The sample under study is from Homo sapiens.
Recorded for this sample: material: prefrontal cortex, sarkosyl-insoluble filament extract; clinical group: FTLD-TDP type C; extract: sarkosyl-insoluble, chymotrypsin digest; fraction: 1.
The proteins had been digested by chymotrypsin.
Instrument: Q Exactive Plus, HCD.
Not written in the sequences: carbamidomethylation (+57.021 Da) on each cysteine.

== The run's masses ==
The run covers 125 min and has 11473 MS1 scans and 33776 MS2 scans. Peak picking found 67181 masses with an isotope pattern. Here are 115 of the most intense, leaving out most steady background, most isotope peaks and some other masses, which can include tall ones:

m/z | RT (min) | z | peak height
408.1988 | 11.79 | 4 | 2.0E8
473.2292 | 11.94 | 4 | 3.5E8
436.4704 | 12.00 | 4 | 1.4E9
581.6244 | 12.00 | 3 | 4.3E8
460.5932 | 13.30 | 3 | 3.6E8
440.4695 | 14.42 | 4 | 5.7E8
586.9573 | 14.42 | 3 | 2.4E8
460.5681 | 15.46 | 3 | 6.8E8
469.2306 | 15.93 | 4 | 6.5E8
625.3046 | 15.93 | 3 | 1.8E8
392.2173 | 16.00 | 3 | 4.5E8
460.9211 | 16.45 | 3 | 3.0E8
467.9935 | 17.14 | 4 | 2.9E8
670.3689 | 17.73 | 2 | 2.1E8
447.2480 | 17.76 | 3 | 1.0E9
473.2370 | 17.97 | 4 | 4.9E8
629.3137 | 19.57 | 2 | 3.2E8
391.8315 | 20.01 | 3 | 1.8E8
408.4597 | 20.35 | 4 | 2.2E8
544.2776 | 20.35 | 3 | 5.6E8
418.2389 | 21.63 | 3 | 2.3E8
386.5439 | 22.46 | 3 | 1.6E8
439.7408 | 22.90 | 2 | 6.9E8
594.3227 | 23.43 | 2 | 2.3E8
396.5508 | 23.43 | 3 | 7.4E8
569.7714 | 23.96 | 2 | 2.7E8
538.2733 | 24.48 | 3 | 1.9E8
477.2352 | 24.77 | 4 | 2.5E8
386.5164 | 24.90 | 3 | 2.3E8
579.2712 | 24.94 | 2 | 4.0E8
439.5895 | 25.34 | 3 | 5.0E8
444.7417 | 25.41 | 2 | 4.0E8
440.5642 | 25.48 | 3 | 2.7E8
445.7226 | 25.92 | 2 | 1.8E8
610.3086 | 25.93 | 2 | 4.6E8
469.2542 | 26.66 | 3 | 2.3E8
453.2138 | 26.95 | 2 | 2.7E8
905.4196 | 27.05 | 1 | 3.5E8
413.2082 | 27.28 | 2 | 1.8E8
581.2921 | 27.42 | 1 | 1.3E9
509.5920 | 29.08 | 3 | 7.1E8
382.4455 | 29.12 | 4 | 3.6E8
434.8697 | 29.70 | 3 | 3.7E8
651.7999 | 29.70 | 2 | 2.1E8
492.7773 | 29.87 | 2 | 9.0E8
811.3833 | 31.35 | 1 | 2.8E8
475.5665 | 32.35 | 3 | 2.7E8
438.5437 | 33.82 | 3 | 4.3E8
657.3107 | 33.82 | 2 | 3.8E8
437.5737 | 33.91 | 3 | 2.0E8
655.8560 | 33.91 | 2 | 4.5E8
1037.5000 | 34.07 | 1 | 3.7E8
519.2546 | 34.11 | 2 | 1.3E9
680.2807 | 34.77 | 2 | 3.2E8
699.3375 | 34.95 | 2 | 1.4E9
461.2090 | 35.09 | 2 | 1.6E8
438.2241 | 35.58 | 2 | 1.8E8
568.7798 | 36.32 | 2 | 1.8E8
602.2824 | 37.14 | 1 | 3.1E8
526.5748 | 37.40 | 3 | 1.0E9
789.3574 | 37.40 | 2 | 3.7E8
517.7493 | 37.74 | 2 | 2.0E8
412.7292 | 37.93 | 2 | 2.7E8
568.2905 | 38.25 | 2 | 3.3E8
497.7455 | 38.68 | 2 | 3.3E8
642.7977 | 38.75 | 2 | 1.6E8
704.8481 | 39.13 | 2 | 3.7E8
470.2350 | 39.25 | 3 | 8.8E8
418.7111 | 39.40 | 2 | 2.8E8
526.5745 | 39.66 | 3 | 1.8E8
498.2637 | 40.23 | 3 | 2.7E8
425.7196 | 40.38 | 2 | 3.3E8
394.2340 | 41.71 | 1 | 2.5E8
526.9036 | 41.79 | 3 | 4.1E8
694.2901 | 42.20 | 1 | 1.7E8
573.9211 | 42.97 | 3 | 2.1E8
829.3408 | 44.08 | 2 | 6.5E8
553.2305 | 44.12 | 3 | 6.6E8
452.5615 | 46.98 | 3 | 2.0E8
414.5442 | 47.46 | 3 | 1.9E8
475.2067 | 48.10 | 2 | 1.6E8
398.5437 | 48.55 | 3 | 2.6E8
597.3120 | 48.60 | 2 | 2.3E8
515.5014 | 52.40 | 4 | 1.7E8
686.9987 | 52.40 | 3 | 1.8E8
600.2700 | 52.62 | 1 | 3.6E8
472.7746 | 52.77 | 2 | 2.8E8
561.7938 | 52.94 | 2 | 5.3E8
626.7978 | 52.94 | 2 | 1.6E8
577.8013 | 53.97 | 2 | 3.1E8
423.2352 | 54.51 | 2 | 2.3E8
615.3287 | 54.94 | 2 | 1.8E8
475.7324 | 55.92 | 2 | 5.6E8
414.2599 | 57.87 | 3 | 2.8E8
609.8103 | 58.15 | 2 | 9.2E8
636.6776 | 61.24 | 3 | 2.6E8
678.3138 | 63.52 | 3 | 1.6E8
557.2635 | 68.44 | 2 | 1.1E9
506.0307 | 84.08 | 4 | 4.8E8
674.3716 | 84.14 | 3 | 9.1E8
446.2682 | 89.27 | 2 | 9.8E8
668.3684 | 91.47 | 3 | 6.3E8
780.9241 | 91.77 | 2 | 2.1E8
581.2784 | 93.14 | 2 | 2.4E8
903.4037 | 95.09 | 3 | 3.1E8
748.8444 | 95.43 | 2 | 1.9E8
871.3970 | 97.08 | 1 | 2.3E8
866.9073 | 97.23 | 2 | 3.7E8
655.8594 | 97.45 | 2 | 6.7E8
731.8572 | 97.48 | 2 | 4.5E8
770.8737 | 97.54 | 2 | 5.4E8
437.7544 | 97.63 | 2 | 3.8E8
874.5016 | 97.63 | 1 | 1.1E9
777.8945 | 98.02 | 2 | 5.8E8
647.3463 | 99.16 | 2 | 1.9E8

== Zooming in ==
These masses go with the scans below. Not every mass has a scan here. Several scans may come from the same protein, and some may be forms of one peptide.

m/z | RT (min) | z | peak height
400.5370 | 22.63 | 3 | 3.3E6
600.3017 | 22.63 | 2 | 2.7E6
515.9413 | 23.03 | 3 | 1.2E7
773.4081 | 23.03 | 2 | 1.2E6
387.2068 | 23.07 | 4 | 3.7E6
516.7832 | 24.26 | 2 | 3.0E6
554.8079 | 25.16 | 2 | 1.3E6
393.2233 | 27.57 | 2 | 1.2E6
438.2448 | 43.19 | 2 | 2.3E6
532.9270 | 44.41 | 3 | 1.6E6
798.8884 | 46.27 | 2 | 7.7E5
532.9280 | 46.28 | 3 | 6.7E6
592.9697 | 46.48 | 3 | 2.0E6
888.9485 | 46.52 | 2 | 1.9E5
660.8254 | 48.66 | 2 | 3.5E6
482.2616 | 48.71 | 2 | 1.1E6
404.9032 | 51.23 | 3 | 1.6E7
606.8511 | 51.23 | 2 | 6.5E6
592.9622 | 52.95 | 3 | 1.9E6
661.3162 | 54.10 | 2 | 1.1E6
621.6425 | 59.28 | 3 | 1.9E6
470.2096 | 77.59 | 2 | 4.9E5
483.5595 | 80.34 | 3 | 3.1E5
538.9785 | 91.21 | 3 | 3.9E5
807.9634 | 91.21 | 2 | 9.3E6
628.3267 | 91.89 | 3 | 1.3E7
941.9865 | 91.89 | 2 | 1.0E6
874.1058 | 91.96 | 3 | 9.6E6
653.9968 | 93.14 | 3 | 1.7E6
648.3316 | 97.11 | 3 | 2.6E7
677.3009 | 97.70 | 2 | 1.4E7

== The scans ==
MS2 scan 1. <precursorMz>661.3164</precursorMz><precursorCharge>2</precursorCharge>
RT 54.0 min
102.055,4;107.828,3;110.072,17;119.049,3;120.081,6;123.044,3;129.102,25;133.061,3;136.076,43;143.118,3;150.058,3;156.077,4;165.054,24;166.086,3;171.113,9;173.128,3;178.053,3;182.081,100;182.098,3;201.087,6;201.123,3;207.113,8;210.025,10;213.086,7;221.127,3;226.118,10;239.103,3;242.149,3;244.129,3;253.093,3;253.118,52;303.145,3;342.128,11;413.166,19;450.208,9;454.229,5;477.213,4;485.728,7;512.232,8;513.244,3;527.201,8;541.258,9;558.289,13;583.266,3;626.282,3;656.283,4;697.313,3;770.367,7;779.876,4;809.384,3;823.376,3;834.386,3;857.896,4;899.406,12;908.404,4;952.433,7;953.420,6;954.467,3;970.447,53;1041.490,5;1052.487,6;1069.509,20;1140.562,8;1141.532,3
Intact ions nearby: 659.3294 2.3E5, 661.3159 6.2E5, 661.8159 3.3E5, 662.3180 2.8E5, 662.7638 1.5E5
What each peak is: 182.08 [y1 +Y], 253.12 [y2 +A], 244.13 [b2 +N(deam)K], 558.29 [b5 +SIN], 770.37 [b7 +PD], 899.41 [b8 +E], 450.21 [b8 2+], 970.45 [b9 +A], 485.73 [b9 2+], 1069.51 [b10 +V], 226.12 [b2-H2O], 541.26 [b5-NH3], 952.43 [b9-H2O], 953.42 [b9-NH3], 477.21 [b9-NH3 2+], 1052.49 [b10-NH3], 143.12 [int. AV-CO], 171.11 [int. AV], 173.13 [int. SI-CO], 201.09 [int. EA], 201.12 [int. SI], 213.09 [int. PD], 242.15 [int. AVA], 342.13 [int. PDE], 413.17 [int. PDEA], 512.23 [int. PDEAV], 102.06 [imm(E)], 136.08 [imm(Y)]
Top hit: N(deam)KSINPDEAVAY
Confidence in the match: 50%
Alternatives: NKSIN(deam)PDEAVAY 45%

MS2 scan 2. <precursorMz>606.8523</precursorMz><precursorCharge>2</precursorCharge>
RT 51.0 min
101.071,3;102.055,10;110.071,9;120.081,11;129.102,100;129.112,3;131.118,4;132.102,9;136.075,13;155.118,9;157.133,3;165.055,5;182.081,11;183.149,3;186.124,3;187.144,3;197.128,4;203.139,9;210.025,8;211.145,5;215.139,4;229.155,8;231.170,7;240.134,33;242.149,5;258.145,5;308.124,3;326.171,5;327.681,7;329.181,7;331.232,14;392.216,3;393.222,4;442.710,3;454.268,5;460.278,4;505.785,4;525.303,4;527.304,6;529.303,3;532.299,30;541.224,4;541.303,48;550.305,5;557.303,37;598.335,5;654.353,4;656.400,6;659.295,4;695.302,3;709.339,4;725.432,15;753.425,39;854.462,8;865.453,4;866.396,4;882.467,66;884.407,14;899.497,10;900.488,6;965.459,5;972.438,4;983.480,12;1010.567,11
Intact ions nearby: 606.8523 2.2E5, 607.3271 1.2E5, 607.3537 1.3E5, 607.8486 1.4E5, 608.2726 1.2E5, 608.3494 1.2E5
What each peak is: 132.10 [y1 +L], 203.14 [y2 +A], 331.23 [y3 +K], 460.28 [y4 +E], 656.40 [y6 +PV], 393.22 [y7 2+ +E], 557.30 [b5], 654.35 [b6 +P], 327.68 [b6 2+], 753.43 [b7 +V], 882.47 [b8 +E], 1010.57 [b9 +K], 505.79 [b9 2+], 541.30 [b10 2+ +A], 865.45 [b8-NH3], 532.30 [b10-H2O 2+], 129.11 [a1], 725.43 [a7], 598.34 [prec-NH3 2+], 187.14 [int. TL-CO], 197.13 [int. PV], 215.14 [int. TL], 240.13 [int. EK-H2O], 258.15 [int. EK], 326.17 [int. EPV], 329.18 [int. EKA], 454.27 [int. PVEK], 525.30 [int. PVEKA], 102.06 [imm(E)]
Top hit: RGTLEPVEKAL
Confidence in the match: 99%

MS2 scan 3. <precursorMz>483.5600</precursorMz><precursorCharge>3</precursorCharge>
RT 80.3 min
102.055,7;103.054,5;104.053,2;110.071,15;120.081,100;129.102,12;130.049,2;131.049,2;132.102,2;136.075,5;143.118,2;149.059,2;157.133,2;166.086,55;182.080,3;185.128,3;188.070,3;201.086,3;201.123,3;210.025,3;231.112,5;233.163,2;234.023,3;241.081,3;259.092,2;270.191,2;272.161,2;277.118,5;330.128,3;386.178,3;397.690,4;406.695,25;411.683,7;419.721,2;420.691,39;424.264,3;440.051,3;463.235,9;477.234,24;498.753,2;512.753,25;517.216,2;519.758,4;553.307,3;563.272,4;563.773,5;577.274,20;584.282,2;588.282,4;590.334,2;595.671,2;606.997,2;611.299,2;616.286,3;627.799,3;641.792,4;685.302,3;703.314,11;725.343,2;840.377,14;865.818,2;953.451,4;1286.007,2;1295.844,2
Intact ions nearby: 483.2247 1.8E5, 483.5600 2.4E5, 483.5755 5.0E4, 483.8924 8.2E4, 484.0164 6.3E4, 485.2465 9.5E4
What each peak is: 166.09 [y1 +F], 386.18 [b3 +DNR], 517.22 [b4 +M], 616.29 [b5 +V], 703.31 [b6 +S], 840.38 [b7 +H], 420.69 [b7 2+], 953.45 [b8 +L], 477.23 [b8 2+], 512.75 [b9 2+ +A], 577.27 [b10 2+ +E], 641.79 [b11 2+ +E], 277.12 [y2-H2O], 685.30 [b6-H2O], 411.68 [b7-H2O 2+], 157.13 [int. LA-CO], 185.13 [int. LA], 201.09 [int. AE], 241.08 [int. EE-H2O], 259.09 [int. EE], 330.13 [int. AEE], 102.06 [imm(E)], 104.05 [imm(M)], 110.07 [imm(H)], 120.08 [imm(F)]
Top hit: DNRMVSHLAEEF selected as M+1
Confidence in the match: 99%

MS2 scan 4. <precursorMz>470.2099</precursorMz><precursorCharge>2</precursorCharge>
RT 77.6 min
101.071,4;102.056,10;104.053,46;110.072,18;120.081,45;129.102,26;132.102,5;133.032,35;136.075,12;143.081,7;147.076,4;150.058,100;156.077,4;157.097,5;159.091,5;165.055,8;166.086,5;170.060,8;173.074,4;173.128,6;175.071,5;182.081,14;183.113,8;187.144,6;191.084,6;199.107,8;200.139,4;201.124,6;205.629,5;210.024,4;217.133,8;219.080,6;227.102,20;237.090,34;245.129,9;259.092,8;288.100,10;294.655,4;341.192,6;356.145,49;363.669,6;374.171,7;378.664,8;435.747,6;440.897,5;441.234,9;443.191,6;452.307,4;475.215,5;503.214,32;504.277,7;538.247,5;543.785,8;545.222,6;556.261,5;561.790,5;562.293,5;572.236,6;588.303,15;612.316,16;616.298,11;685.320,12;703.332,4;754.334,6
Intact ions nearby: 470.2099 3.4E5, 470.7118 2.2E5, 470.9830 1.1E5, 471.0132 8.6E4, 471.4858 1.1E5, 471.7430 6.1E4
What each peak is: 150.06 [y1 +M], 237.09 [y2 +S], 245.13 [b2 +FP], 374.17 [b3 +E], 503.21 [b4 +E], 616.30 [b5 +I], 703.33 [b6 +S], 219.08 [y2-H2O], 685.32 [b6-H2O], 217.13 [a2], 475.22 [a4], 588.30 [a5], 147.08 [int. SS-CO], 173.13 [int. IS-CO], 175.07 [int. SS], 183.11 [int. IS-H2O], 199.11 [int. PE-CO], 201.12 [int. IS], 227.10 [int. PE], 259.09 [int. EE], 356.15 [int. PEE], 556.26 [int. PEEIS], 102.06 [imm(E)], 104.05 [imm(M)], 120.08 [imm(F)]
Top hit: FPEEISSM
Confidence in the match: 99%

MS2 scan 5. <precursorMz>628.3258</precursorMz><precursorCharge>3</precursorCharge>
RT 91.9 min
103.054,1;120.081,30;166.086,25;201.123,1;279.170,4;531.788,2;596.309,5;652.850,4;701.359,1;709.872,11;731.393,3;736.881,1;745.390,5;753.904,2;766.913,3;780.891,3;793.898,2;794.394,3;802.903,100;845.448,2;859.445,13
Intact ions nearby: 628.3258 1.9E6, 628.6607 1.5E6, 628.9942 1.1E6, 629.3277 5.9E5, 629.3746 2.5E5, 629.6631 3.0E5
What each peak is: 166.09 [y1 +F], 279.17 [y2 +L], 531.79 [b9 2+], 596.31 [b10 2+ +E], 652.85 [b11 2+ +L], 709.87 [b12 2+ +N], 745.39 [b13 2+ +A], 802.90 [b14 2+ +D], 859.45 [b15 2+ +L], 701.36 [b12-NH3 2+], 736.88 [b13-NH3 2+], 793.90 [b14-H2O 2+], 794.39 [b14-NH3 2+], 201.12 [int. SI], 120.08 [imm(F)]
Top hit: TSITRARFEELNADLF
Confidence in the match: 90%

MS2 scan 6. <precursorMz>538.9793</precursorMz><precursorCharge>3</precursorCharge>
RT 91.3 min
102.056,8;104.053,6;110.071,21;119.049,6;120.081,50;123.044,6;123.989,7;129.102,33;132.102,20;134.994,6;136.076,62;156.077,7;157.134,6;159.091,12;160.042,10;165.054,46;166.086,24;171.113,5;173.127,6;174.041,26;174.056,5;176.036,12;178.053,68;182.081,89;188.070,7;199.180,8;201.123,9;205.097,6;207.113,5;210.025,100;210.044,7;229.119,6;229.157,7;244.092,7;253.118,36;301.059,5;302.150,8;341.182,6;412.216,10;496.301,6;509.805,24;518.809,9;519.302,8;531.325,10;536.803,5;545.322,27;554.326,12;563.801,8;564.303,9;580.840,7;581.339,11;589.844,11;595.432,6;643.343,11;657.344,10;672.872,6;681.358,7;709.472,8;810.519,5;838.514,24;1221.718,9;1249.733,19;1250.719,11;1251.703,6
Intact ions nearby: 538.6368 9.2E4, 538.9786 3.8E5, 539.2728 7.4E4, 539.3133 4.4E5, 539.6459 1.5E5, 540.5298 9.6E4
What each peak is: 182.08 [y1 +Y], 253.12 [y2 +A], 595.43 [b5], 709.47 [b6 +N], 838.51 [b7 +E], 518.81 [b9 2+ +PT], 554.33 [b10 2+ +A], 589.84 [b11 2+ +A], 1249.73 [b12 +A], 509.81 [b9-H2O 2+], 545.32 [b10-H2O 2+], 580.84 [b11-H2O 2+], 581.34 [b11-NH3 2+], 810.52 [a7], 341.18 [int. PTAA], 412.22 [int. PTAAA], 102.06 [imm(E)], 136.08 [imm(Y)]
Top hit: VLRIINEPTAAAIAY
Confidence in the match: 99%

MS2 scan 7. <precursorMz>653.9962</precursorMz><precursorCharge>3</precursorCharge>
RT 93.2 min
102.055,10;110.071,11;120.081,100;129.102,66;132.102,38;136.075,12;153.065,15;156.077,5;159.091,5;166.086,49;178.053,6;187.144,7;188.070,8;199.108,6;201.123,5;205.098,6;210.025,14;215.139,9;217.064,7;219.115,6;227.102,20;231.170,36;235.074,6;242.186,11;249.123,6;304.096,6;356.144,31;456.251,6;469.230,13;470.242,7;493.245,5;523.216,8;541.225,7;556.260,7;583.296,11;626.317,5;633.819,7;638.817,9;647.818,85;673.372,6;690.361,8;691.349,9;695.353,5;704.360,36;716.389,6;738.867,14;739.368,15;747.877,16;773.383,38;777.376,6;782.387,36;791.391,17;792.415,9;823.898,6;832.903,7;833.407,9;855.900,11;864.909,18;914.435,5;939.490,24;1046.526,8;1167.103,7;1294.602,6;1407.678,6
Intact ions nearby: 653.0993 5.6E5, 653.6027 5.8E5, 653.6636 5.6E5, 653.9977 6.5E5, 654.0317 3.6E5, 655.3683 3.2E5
What each peak is: 132.10 [y1 +L], 231.17 [y2 +V], 939.49 [b8], 583.30 [b10 2+ +PE], 647.82 [b11 2+ +E], 704.36 [b12 2+ +I], 747.88 [b13 2+ +S], 791.39 [b14 2+ +S], 864.91 [b15 2+ +M(ox)], 914.44 [b16 2+ +V], 638.82 [b11-H2O 2+], 695.35 [b12-H2O 2+], 738.87 [b13-H2O 2+], 739.37 [b13-NH3 2+], 782.39 [b14-H2O 2+], 855.90 [b15-H2O 2+], 199.11 [int. PE-CO], 201.12 [int. IS], 217.06 [int. SM(ox)-H2O], 227.10 [int. PE], 235.07 [int. SM(ox)], 249.12 [int. TF], 356.14 [int. PEE], 469.23 [int. PEEI], 493.25 [int. TFFP], 556.26 [int. PEEIS], 102.06 [imm(E)], 120.08 [imm(F)]
Top hit: KGETKTFFPEEISSM(ox)VL selected as M+1
Confidence in the match: 99%

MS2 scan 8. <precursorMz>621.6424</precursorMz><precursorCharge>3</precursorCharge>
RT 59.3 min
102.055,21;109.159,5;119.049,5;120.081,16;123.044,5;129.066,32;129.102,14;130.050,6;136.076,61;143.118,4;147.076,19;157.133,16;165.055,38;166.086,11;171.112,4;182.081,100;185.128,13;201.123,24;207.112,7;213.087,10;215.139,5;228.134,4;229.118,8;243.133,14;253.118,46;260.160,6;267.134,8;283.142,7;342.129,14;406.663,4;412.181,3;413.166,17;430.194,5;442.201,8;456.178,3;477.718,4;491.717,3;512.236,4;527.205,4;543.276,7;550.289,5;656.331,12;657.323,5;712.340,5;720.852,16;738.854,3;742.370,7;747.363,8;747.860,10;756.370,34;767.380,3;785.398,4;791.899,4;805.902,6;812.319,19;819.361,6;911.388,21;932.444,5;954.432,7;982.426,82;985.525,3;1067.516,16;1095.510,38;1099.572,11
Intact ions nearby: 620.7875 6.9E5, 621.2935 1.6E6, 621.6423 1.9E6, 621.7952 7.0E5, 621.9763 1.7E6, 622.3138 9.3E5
What each peak is: 182.08 [y1 +Y], 253.12 [y2 +A], 430.19 [b4], 543.28 [b5 +L], 657.32 [b6 +N], 985.53 [b9 +KSI], 1099.57 [b10 +N], 550.29 [b10 2+], 656.33 [b12 2+ +PD], 720.85 [b13 2+ +E], 756.37 [b14 2+ +A], 805.90 [b15 2+ +V], 283.14 [b3-H2O], 412.18 [b4-H2O], 413.17 [b4-NH3], 712.34 [b13-NH3 2+], 747.36 [b14-H2O 2+], 747.86 [b14-NH3 2+], 342.13 [int. PDE], 512.24 [int. PDEAV], 102.06 [imm(E)], 136.08 [imm(Y)]
Top hit: N(deam)GKELNKSINPDEAVAY
Confidence in the match: 95%

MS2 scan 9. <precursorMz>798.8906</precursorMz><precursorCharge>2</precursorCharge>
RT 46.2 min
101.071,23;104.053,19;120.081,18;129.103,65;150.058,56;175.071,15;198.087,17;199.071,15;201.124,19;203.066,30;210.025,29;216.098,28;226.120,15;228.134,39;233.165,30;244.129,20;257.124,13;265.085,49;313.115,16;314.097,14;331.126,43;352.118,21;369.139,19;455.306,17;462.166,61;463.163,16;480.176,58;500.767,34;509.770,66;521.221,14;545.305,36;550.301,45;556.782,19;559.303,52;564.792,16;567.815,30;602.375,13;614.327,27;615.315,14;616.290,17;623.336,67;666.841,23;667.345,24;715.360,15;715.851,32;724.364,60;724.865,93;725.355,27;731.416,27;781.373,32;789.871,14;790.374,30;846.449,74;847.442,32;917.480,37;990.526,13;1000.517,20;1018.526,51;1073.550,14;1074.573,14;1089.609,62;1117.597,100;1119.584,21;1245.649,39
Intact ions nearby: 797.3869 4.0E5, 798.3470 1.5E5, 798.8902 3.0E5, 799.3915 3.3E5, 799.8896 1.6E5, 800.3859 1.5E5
What each peak is: 150.06 [y1 +M], 265.09 [y2 +D], 352.12 [y3 +S], 480.18 [y4 +Q], 455.31 [b4], 602.38 [b5 +F], 731.42 [b6 +E], 846.45 [b7 +D], 917.48 [b8 +A], 1018.53 [b9 +T], 509.77 [b9 2+], 1117.60 [b10 +V], 559.30 [b10 2+], 1245.65 [b11 +Q], 623.34 [b11 2+], 666.84 [b12 2+ +S], 724.36 [b13 2+ +D], 462.17 [y4-H2O], 1000.52 [b9-H2O], 500.77 [b9-H2O 2+], 550.30 [b10-H2O 2+], 614.33 [b11-H2O 2+], 715.36 [b13-H2O 2+], 715.85 [b13-NH3 2+], 1089.61 [a10], 789.87 [prec-H2O 2+], 790.37 [prec-NH3 2+], 175.07 [int. SD-CO], 198.09 [int. QS-H2O], 201.12 [int. TV], 203.07 [int. SD], 216.10 [int. QS], 228.13 [int. VQ], 313.12 [int. QSD-H2O], 331.13 [int. QSD], 101.07 [imm(Q)], 104.05 [imm(M)], 120.08 [imm(F)], 667.35 [b12 2+ M+1], 724.87 [b13 2+ M+1]
Top hit: IGRKFEDATVQSDM
Confidence in the match: 99%

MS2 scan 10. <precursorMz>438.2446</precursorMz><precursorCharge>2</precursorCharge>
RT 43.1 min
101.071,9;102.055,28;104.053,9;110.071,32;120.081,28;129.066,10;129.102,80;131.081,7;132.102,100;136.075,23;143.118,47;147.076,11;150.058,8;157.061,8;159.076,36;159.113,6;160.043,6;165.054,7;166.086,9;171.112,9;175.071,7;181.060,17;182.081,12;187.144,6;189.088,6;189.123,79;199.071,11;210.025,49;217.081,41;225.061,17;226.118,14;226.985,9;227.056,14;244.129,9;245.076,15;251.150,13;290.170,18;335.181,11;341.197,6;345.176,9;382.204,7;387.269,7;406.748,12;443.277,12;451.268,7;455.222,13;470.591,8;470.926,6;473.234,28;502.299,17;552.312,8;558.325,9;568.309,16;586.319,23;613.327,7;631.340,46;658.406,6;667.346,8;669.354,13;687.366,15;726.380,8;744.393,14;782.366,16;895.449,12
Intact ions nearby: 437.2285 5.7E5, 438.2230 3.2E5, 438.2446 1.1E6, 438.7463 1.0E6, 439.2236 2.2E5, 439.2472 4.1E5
What each peak is: 132.10 [y1 +L], 189.12 [y2 +G], 290.17 [y3 +T], 244.13 [b2 +KD], 473.23 [b5 +AGT], 586.32 [b6 +I], 687.37 [b7 +T], 744.39 [b8 +G], 171.11 [y2-H2O], 226.12 [b2-H2O], 455.22 [b5-H2O], 568.31 [b6-H2O], 669.35 [b7-H2O], 335.18 [b7-H2O 2+], 726.38 [b8-H2O], 558.33 [a6]
Top hit: KDAGTITGL
Confidence in the match: 99%

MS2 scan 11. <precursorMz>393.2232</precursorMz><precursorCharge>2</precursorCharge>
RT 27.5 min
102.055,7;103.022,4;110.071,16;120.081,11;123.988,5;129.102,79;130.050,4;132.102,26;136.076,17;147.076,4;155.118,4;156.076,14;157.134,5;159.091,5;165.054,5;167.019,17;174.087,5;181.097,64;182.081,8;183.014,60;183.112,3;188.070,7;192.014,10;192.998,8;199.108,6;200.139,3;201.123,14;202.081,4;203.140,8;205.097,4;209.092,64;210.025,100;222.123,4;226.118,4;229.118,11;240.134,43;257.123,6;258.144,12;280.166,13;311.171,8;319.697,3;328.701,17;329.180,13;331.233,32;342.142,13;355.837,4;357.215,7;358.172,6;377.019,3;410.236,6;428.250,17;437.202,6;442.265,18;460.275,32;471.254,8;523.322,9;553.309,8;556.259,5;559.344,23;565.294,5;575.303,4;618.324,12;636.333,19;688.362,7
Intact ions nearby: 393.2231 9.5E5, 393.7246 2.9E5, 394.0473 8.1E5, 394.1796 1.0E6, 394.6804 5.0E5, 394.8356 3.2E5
Against scan 2, this peptide measures about 427.26 Da lighter. The peaks in common include scan 2's y1, y2, y3 and y4.
What each peak is: 132.10 [y1 +L], 203.14 [y2 +A], 331.23 [y3 +K], 460.28 [y4 +E], 559.34 [y5 +V], 328.70 [y6 2+ +P], 442.27 [y4-H2O], 319.70 [y6-H2O 2+], 209.09 [b2-H2O], 437.20 [b4-H2O], 565.29 [b5-H2O], 636.33 [b6-H2O], 102.06 [a1], 199.11 [a2], 311.17 [int. EKA-H2O], 329.18 [int. EKA], 357.22 [int. VEK], 428.25 [int. VEKA]
Top hit: EPVEKAL
Confidence in the match: 99%

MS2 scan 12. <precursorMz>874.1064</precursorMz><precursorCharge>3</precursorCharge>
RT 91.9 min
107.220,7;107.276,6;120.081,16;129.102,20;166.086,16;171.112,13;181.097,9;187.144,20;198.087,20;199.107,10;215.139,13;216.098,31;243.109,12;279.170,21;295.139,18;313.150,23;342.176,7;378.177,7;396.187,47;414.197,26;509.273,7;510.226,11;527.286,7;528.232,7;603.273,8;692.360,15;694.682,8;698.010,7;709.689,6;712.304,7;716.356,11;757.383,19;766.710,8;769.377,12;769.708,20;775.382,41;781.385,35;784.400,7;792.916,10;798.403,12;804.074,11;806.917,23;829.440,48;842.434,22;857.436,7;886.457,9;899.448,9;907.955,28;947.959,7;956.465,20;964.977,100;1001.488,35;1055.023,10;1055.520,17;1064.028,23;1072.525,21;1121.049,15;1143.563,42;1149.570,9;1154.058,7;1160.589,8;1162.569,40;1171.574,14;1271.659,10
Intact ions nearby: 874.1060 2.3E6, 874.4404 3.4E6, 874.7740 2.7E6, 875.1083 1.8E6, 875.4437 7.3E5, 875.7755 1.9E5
What each peak is: 166.09 [y1 +F], 279.17 [y2 +I], 692.36 [y6], 603.27 [b5], 716.36 [b6 +L], 829.44 [b7 +I], 886.46 [b8 +G], 1001.49 [b9 +D], 1072.53 [b10 +A], 1143.56 [b11 +A], 1271.66 [b12 +K], 757.38 [b14 2+ +NQ], 806.92 [b15 2+ +V], 842.43 [b16 2+ +A], 907.96 [b17 2+ +M], 964.98 [b18 2+ +N], 1064.03 [b20 2+ +PT], 1121.05 [b21 2+ +N], 1171.57 [b22 2+ +T], 798.40 [b15-NH3 2+], 899.45 [b17-NH3 2+], 956.47 [b18-NH3 2+], 1055.02 [b20-H2O 2+], 1162.57 [b22-H2O 2+], 171.11 [int. IG], 181.10 [int. PT-H2O], 187.14 [int. TI-CO], 198.09 [int. TN-H2O], 199.11 [int. PT], 215.14 [int. TI], 216.10 [int. TN], 243.11 [int. NQ], 295.14 [int. NPT-H2O], 313.15 [int. NPT], 342.18 [int. NQV], 414.20 [int. PTNT], 120.08 [imm(F)], 1055.52 [b20-H2O 2+ M+1]
Top hit: TDTERLIGDAAKNQVAMNPTNTIF
Confidence in the match: 99%

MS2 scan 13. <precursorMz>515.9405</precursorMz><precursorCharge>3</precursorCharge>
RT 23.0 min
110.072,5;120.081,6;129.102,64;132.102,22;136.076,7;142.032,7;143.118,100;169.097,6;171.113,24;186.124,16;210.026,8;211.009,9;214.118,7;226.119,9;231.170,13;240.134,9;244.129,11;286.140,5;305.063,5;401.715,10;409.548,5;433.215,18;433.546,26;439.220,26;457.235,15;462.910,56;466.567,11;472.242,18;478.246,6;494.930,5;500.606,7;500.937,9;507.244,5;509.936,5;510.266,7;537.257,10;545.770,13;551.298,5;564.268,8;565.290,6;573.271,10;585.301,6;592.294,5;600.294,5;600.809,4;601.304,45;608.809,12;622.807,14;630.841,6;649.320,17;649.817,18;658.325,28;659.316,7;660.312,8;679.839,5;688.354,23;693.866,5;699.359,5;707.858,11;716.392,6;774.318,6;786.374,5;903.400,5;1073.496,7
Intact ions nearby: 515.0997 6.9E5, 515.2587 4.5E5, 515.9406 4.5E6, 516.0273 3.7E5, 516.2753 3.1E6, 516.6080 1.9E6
What each peak is: 132.10 [y1 +L], 231.17 [y2 +V], 716.39 [y7], 630.84 [y12 2+], 688.35 [y13 2+ +D], 171.11 [b2 +GL], 286.14 [b3 +D], 1073.50 [b11], 537.26 [b11 2+], 601.30 [b12 2+ +K], 658.33 [b13 2+ +N], 707.86 [b14 2+ +V], 679.84 [y13-NH3 2+], 592.29 [b12-H2O 2+], 649.32 [b13-H2O 2+], 649.82 [b13-NH3 2+], 143.12 [a2], 509.94 [prec-H2O 3+], 510.27 [prec-NH3 3+], 186.12 [int. KG], 214.12 [int. NV], 244.13 [int. DK]
Top hit: GLDKKGCAGGEKNVL
Confidence in the match: 99%

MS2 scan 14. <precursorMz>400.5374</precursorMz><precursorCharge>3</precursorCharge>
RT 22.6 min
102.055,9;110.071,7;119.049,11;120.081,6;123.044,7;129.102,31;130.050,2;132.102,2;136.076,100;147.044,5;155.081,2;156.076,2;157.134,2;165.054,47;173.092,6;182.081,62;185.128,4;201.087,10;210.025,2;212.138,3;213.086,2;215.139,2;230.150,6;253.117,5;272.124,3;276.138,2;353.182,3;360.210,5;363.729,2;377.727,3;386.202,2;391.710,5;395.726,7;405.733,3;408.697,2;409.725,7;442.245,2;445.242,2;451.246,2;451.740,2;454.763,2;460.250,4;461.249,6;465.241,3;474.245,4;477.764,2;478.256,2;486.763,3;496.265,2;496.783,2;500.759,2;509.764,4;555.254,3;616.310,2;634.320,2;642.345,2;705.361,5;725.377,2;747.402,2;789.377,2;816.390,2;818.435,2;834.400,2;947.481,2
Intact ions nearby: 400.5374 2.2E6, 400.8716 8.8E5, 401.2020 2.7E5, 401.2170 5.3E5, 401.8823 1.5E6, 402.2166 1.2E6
What each peak is: 182.08 [y1 +Y], 253.12 [y2 +A], 230.15 [b2 +TK], 634.32 [b5 +M(ox)KE], 747.40 [b6 +I], 818.44 [b7 +A], 409.73 [b7 2+], 947.48 [b8 +E], 474.25 [b8 2+], 509.76 [b9 2+ +A], 212.14 [b2-H2O], 616.31 [b5-H2O], 465.24 [b8-H2O 2+], 500.76 [b9-H2O 2+], 157.13 [int. IA-CO], 173.09 [int. AE-CO], 185.13 [int. IA], 201.09 [int. AE], 272.12 [int. AEA], 276.14 [int. KM(ox)], 102.06 [imm(E)], 136.08 [imm(Y)]
Top hit: TKM(ox)KEIAEAY
Confidence in the match: 98%

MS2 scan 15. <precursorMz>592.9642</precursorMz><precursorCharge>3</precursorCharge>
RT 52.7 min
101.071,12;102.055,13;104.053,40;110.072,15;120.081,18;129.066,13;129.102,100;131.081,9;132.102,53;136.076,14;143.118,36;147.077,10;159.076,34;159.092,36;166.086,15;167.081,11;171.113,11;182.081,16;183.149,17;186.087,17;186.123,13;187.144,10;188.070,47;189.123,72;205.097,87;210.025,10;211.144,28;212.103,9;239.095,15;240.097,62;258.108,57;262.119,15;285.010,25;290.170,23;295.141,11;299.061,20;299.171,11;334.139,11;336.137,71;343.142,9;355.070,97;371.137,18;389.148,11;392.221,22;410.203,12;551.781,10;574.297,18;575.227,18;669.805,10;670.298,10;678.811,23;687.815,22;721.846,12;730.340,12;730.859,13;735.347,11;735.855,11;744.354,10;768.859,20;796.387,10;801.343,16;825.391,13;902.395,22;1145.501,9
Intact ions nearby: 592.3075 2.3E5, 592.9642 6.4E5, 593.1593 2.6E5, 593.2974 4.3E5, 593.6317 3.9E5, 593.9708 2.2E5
Against scan 10, this peptide measures about 901.40 Da heavier. The peaks in common include scan 10's y1, y2 and y3. Shifted by that mass: scan 10's b2 to 1145.50 (b10 here).
What each peak is: 132.10 [y1 +L], 189.12 [y2 +G], 290.17 [y3 +T], 801.34 [b7], 902.40 [b8 +T], 1145.50 [b10 +KD], 687.82 [b13 2+ +AGT], 744.35 [b14 2+ +I], 171.11 [y2-H2O], 678.81 [b13-H2O 2+], 735.35 [b14-H2O 2+], 101.07 [imm(Q)], 735.86 [b14-H2O 2+ M+1]
Top hit: N(deam)DSQRQATKDAGTITGL
Confidence in the match: 70%
Alternatives: NDSQRQ(deam)ATKDAGTITGL 10%; NDSQ(deam)RQATKDAGTITGL 5%

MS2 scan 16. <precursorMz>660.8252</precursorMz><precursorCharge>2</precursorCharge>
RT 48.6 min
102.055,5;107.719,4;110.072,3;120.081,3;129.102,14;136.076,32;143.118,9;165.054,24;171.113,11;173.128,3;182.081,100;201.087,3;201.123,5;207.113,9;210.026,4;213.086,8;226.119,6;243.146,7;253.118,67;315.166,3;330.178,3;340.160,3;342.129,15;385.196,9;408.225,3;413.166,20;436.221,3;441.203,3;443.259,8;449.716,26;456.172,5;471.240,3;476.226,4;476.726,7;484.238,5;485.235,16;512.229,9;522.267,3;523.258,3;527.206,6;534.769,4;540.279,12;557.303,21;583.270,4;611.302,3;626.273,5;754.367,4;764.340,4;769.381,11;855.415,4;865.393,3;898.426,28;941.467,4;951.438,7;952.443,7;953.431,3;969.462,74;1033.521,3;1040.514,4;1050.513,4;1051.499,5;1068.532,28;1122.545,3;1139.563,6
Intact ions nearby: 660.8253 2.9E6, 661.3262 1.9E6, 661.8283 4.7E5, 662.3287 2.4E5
Relative to scan 8, this peptide measures about 542.27 Da lighter. Recurring here: scan 8's y1 and y2. Moved by the same mass, divided by the ion's charge: scan 8's b9 to 443.26 (b4 here), b10 to 557.30 (b5 here), b12 2+ to 385.20 (b7 2+ here), b13 2+ to 449.72 (b8 2+ here), b14 2+ to 485.24 (b9 2+ here).
What each peak is: 182.08 [y1 +Y], 253.12 [y2 +A], 764.34 [y7], 243.15 [b2 +NK], 330.18 [b3 +S], 443.26 [b4 +I], 557.30 [b5 +N], 769.38 [b7 +PD], 385.20 [b7 2+], 898.43 [b8 +E], 449.72 [b8 2+], 969.46 [b9 +A], 485.24 [b9 2+], 1068.53 [b10 +V], 534.77 [b10 2+], 1139.56 [b11 +A], 226.12 [b2-NH3], 540.28 [b5-NH3], 441.20 [b8-NH3 2+], 952.44 [b9-NH3], 476.23 [b9-H2O 2+], 476.73 [b9-NH3 2+], 1050.51 [b10-H2O], 1051.50 [b10-NH3], 1122.55 [b11-NH3], 941.47 [a9], 143.12 [int. AV-CO], 171.11 [int. AV], 173.13 [int. SI-CO], 201.09 [int. EA], 201.12 [int. SI], 213.09 [int. PD], 315.17 [int. SIN], 342.13 [int. PDE], 413.17 [int. PDEA], 456.17 [int. NPDE], 583.27 [int. PDEAVA], 102.06 [imm(E)], 136.08 [imm(Y)]
Top hit: NKSINPDEAVAY
Confidence in the match: 99%

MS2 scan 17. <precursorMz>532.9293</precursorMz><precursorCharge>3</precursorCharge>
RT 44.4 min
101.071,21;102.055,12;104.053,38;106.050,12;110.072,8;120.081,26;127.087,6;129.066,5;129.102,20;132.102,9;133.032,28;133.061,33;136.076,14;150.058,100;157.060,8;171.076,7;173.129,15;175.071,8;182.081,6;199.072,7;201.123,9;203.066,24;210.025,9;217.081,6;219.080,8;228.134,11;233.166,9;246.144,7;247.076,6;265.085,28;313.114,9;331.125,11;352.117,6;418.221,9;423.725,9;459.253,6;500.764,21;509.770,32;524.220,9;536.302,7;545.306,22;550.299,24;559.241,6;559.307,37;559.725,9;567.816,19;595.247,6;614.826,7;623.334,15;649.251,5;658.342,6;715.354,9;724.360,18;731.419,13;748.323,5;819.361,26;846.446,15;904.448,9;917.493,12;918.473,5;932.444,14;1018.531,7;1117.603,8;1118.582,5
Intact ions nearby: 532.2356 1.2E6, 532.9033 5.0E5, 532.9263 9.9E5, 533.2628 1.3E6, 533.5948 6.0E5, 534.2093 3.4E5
Same neutral mass as scan 9, at another charge, but 2 min earlier. The peaks in common include scan 9's b9 2+, b10, b10 2+, b11 2+, b13 2+, y1, y2 and y3.
What each peak is: 150.06 [y1 +M], 265.09 [y2 +D], 352.12 [y3 +S], 731.42 [b6], 846.45 [b7 +D], 423.73 [b7 2+], 1018.53 [b9 +AT], 509.77 [b9 2+], 1117.60 [b10 +V], 559.31 [b10 2+], 623.33 [b11 2+ +Q], 724.36 [b13 2+ +SD], 247.08 [y2-H2O], 500.76 [b9-H2O 2+], 550.30 [b10-H2O 2+], 715.35 [b13-H2O 2+], 173.13 [int. TV-CO], 175.07 [int. SD-CO], 201.12 [int. TV], 203.07 [int. SD], 228.13 [int. VQ], 313.11 [int. QSD-H2O], 331.13 [int. QSD], 101.07 [imm(Q)], 102.06 [imm(E)], 104.05 [imm(M)], 120.08 [imm(F)]
Top hit: IGRKFEDATVQSDM
Confidence in the match: 99%

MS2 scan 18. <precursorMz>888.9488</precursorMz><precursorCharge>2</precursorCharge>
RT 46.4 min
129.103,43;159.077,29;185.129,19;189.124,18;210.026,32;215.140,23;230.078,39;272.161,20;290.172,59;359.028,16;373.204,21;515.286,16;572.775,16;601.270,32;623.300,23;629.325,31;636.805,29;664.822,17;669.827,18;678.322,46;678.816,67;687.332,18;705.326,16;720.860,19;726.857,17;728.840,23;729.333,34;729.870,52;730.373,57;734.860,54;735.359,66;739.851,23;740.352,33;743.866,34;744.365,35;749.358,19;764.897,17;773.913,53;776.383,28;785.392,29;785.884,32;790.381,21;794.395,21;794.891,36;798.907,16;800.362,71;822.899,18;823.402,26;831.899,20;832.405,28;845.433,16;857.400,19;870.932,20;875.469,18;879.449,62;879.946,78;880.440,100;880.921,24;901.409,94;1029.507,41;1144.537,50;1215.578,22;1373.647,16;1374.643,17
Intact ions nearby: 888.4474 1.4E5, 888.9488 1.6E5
What each peak is: 189.12 [y2 +GL], 290.17 [y3 +T], 875.47 [y9], 773.91 [y15 2+], 230.08 [b2 +ND], 601.27 [b5 +SQR], 729.33 [b6 +Q], 800.36 [b7 +A], 901.41 [b8 +T], 1029.51 [b9 +K], 1144.54 [b10 +D], 572.78 [b10 2+], 1215.58 [b11 +A], 636.81 [b12 2+ +G], 1373.65 [b13 +T], 687.33 [b13 2+], 743.87 [b14 2+ +I], 794.40 [b15 2+ +T], 822.90 [b16 2+ +G], 272.16 [y3-H2O], 515.29 [y11-H2O 2+], 764.90 [y15-H2O 2+], 678.32 [b13-H2O 2+], 678.82 [b13-NH3 2+], 734.86 [b14-H2O 2+], 735.36 [b14-NH3 2+], 785.39 [b15-H2O 2+], 785.88 [b15-NH3 2+], 879.45 [prec-H2O 2+], 879.95 [prec-NH3 2+], 159.08 [int. GT], 215.14 [int. TI], 744.37 [b14 2+ M+1], 794.89 [b15 2+ M+1], 823.40 [b16 2+ M+1], 880.44 [prec-NH3 2+ M+1], 1374.64 [b13 M+1]
Top hit: NDSQRQATKDAGTITGL selected as M+1
Confidence in the match: 99%

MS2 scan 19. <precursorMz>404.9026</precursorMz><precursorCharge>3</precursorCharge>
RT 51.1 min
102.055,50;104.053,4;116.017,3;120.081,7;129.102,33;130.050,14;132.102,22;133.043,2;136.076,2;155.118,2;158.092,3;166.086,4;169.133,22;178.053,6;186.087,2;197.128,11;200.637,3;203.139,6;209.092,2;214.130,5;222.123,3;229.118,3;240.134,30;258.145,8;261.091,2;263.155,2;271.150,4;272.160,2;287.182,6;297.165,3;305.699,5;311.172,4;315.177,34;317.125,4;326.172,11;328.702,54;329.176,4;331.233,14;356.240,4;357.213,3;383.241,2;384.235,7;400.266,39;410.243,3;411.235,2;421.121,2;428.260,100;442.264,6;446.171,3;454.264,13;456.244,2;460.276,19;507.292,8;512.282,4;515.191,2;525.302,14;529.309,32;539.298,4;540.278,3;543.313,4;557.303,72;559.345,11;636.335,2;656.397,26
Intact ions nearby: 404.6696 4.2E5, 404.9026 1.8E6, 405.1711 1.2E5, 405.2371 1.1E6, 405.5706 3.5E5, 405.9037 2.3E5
Same neutral mass as scan 2, at another charge and at about the same time. Recurring here: that scan's b5, y1, y2, y3, y4 and y6.
What each peak is: 132.10 [y1 +L], 203.14 [y2 +A], 331.23 [y3 +K], 460.28 [y4 +E], 559.35 [y5 +V], 656.40 [y6 +P], 328.70 [y6 2+], 214.13 [b2 +RG], 315.18 [b3 +T], 158.09 [b3 2+], 428.26 [b4 +L], 557.30 [b5 +E], 442.26 [y4-H2O], 297.17 [b3-H2O], 411.24 [b4-NH3], 539.30 [b5-H2O], 540.28 [b5-NH3], 287.18 [a3], 400.27 [a4], 529.31 [a5], 169.13 [int. PV-CO], 197.13 [int. PV], 229.12 [int. VE], 240.13 [int. EK-H2O], 258.15 [int. EK], 272.16 [int. GTL], 326.17 [int. EPV], 357.21 [int. VEK], 454.26 [int. PVEK], 525.30 [int. PVEKA], 102.06 [imm(E)]
Top hit: RGTLEPVEKAL
Confidence in the match: 99%

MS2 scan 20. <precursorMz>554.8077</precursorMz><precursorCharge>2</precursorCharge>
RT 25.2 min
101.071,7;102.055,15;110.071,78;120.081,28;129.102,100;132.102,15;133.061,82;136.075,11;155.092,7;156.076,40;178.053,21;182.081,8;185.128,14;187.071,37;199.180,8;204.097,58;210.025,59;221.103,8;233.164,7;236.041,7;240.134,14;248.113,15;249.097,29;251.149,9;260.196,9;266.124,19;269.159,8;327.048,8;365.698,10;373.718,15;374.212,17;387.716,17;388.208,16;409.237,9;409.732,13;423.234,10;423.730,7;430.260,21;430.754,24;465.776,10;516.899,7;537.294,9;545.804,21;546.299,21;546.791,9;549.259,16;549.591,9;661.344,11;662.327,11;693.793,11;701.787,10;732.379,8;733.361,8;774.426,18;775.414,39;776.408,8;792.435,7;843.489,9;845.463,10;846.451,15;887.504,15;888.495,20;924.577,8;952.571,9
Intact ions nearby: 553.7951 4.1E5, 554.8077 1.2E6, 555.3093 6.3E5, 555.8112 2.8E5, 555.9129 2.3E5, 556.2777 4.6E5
What each peak is: 133.06 [y1 +N], 204.10 [y2 +A], 843.49 [y8], 266.12 [b2 +QH], 792.44 [b7], 187.07 [y2-NH3], 248.11 [b2-H2O], 249.10 [b2-NH3], 661.34 [b6-H2O], 662.33 [b6-NH3], 774.43 [b7-H2O], 775.41 [b7-NH3], 387.72 [b7-H2O 2+], 388.21 [b7-NH3 2+], 887.50 [b8-H2O], 888.50 [b8-NH3], 101.07 [a1], 545.80 [prec-H2O 2+], 546.30 [prec-NH3 2+], 185.13 [int. IA], 102.06 [imm(E)], 110.07 [imm(H)]
Top hit: QHGKVEIIAN
Confidence in the match: 99%

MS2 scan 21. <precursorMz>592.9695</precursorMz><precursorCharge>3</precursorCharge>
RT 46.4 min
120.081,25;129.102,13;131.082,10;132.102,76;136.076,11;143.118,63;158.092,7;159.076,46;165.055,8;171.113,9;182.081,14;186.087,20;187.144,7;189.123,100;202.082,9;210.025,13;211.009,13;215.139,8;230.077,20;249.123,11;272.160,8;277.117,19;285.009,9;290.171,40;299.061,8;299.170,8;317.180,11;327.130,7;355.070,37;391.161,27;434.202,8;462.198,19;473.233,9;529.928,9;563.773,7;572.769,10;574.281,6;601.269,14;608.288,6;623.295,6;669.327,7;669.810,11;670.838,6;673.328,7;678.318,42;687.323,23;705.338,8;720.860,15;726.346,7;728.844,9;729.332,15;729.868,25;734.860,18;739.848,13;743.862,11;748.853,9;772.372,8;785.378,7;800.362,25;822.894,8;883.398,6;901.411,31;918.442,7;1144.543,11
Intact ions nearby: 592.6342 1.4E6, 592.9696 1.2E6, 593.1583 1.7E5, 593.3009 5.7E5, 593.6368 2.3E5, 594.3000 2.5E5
What each peak is: 132.10 [y1 +L], 189.12 [y2 +G], 290.17 [y3 +T], 230.08 [b2 +ND], 601.27 [b5 +SQR], 729.33 [b6 +Q], 800.36 [b7 +A], 901.41 [b8 +T], 1144.54 [b10 +KD], 572.77 [b10 2+], 608.29 [b11 2+ +A], 687.32 [b13 2+ +GT], 743.86 [b14 2+ +I], 822.89 [b16 2+ +TG], 171.11 [y2-H2O], 272.16 [y3-H2O], 883.40 [b8-H2O], 678.32 [b13-H2O 2+], 734.86 [b14-H2O 2+], 785.38 [b15-H2O 2+], 202.08 [a2], 772.37 [a7], 131.08 [int. GT-CO], 159.08 [int. GT], 187.14 [int. TI-CO], 215.14 [int. TI]
Top hit: NDSQRQATKDAGTITGL selected as M+1
Confidence in the match: 99%

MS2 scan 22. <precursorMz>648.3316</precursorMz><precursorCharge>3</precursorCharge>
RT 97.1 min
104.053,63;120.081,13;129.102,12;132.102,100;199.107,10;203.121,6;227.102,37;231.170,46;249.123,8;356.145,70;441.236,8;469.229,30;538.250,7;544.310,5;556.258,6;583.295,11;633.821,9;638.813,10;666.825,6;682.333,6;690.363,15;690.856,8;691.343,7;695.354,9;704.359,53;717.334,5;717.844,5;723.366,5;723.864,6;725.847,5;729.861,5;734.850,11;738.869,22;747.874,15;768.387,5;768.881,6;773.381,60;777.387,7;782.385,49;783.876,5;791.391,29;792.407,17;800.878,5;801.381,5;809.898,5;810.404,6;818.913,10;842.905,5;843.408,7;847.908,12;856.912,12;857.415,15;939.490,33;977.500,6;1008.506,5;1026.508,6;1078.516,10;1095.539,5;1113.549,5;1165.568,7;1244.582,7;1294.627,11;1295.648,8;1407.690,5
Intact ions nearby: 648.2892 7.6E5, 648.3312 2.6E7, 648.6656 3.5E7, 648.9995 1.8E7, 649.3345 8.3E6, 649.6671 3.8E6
What each peak is: 132.10 [y1 +L], 231.17 [y2 +V], 544.31 [b5], 939.49 [b8 +TFF], 583.30 [b10 2+ +PE], 1294.63 [b11 +E], 704.36 [b12 2+ +I], 747.87 [b13 2+ +S], 791.39 [b14 2+ +S], 856.91 [b15 2+ +M], 638.81 [b11-H2O 2+], 695.35 [b12-H2O 2+], 738.87 [b13-H2O 2+], 782.39 [b14-H2O 2+], 847.91 [b15-H2O 2+], 199.11 [int. PE-CO], 227.10 [int. PE], 249.12 [int. TF], 356.15 [int. PEE], 469.23 [int. PEEI], 556.26 [int. PEEIS], 104.05 [imm(M)], 120.08 [imm(F)], 857.42 [b15 2+ M+1]
Top hit: KGETKTFFPEEISSMVL
Confidence in the match: 99%

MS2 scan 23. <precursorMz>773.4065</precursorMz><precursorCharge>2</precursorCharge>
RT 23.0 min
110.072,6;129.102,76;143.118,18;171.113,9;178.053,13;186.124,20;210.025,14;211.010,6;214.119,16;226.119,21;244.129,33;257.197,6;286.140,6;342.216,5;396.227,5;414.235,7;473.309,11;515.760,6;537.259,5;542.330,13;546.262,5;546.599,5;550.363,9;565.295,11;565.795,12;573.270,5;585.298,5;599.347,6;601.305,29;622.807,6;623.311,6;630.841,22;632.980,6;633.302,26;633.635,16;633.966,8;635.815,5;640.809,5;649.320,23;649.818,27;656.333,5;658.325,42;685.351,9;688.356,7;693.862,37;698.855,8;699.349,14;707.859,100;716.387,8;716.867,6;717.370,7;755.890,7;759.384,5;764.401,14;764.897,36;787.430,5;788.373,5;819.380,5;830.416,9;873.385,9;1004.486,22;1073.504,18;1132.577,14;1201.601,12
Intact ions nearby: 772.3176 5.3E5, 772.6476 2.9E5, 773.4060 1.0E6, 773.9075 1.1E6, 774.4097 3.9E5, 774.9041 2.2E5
Same neutral mass as scan 13, in a different charge state and at about the same time. Recurring here: scan 13's b11, b11 2+, b12 2+, b13 2+, b14 2+, y7, y12 2+ and y13 2+.
What each peak is: 473.31 [y4], 716.39 [y7 +GGE], 787.43 [y8 +A], 1004.49 [y10 +GC], 1132.58 [y11 +K], 630.84 [y12 2+ +K], 688.36 [y13 2+ +D], 171.11 [b2 +GL], 286.14 [b3 +D], 414.24 [b4 +K], 542.33 [b5 +K], 599.35 [b6 +G], 759.38 [b7 +C], 830.42 [b8 +A], 1073.50 [b11 +GGE], 537.26 [b11 2+], 1201.60 [b12 +K], 601.31 [b12 2+], 658.33 [b13 2+ +N], 707.86 [b14 2+ +V], 396.23 [b4-H2O], 649.32 [b13-H2O 2+], 649.82 [b13-NH3 2+], 698.86 [b14-H2O 2+], 699.35 [b14-NH3 2+], 143.12 [a2], 764.40 [prec-H2O 2+], 764.90 [prec-NH3 2+], 186.12 [int. KG], 214.12 [int. NV], 244.13 [int. DK], 257.20 [int. KK], 342.22 [int. KNV]
Top hit: GLDKKGCAGGEKNVL
Confidence in the match: 99%

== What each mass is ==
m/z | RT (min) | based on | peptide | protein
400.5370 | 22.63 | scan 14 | TKM(ox)KEIAEAY | HSPA2 (or a close relative)
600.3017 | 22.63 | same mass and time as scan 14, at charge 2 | TKM(ox)KEIAEAY | HSPA2 (or a close relative)
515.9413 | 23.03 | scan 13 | GLDKKGCAGGEKNVL | HSPA2
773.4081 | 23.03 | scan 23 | GLDKKGCAGGEKNVL | HSPA2
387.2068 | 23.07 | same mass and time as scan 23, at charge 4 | GLDKKGCAGGEKNVL | HSPA2
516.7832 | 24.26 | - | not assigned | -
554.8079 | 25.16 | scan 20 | QHGKVEIIAN | HSPA2 (or a close relative)
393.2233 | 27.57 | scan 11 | EPVEKAL | HSPA2 (or a close relative)
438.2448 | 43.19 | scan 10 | KDAGTITGL | HSPA2
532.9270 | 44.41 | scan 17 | IGRKFEDATVQSDM | HSPA2
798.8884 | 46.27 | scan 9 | IGRKFEDATVQSDM | HSPA2
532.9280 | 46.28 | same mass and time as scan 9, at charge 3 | IGRKFEDATVQSDM | HSPA2
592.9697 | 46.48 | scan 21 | NDSQRQATKDAGTITGL selected as M+1 | HSPA2
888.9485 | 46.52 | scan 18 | NDSQRQATKDAGTITGL selected as M+1 | HSPA2
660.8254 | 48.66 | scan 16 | NKSINPDEAVAY | HSPA2 (or a close relative)
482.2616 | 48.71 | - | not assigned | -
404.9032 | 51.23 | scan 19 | RGTLEPVEKAL | HSPA2 (or a close relative)
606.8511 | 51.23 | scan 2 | RGTLEPVEKAL | HSPA2 (or a close relative)
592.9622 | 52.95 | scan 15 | N(deam)DSQRQATKDAGTITGL (site uncertain) | HSPA2
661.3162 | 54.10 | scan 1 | N(deam)KSINPDEAVAY (site uncertain) | HSPA2 (or a close relative)
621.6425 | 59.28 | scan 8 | N(deam)GKELNKSINPDEAVAY | HSPA2 (or a close relative)
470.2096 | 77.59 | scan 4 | FPEEISSM | HSPA2
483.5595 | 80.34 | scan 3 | DNRMVSHLAEEF selected as M+1 | HSPA2
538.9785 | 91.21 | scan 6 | VLRIINEPTAAAIAY | HSPA2 (or a close relative)
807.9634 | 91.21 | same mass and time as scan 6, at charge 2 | VLRIINEPTAAAIAY | HSPA2 (or a close relative)
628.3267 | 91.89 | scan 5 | TSITRARFEELNADLF | HSPA2 (or a close relative)
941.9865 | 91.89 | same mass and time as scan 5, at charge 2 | TSITRARFEELNADLF | HSPA2 (or a close relative)
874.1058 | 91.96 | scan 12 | TDTERLIGDAAKNQVAMNPTNTIF | HSPA2
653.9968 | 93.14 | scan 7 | KGETKTFFPEEISSM(ox)VL selected as M+1 | HSPA2
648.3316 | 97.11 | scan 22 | KGETKTFFPEEISSMVL | HSPA2
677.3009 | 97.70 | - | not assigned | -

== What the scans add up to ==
- Scans 1, 2, 3, 4, 5, 6, 7, 8, 9, 10, 11, 12, 13, 14, 15, 16, 17, 18, 19, 20, 21, 22 and 23: 16 peptides of Heat shock-related 70 kDa protein 2 (HSPA2, P54652). These scans cover residues 23-32, 46-69, 75-88, 109-135, 152-168, 170-199, 237-248, 298-324 and 358-374 of its 639 residues. 8 of the peptides could also come from a close relative.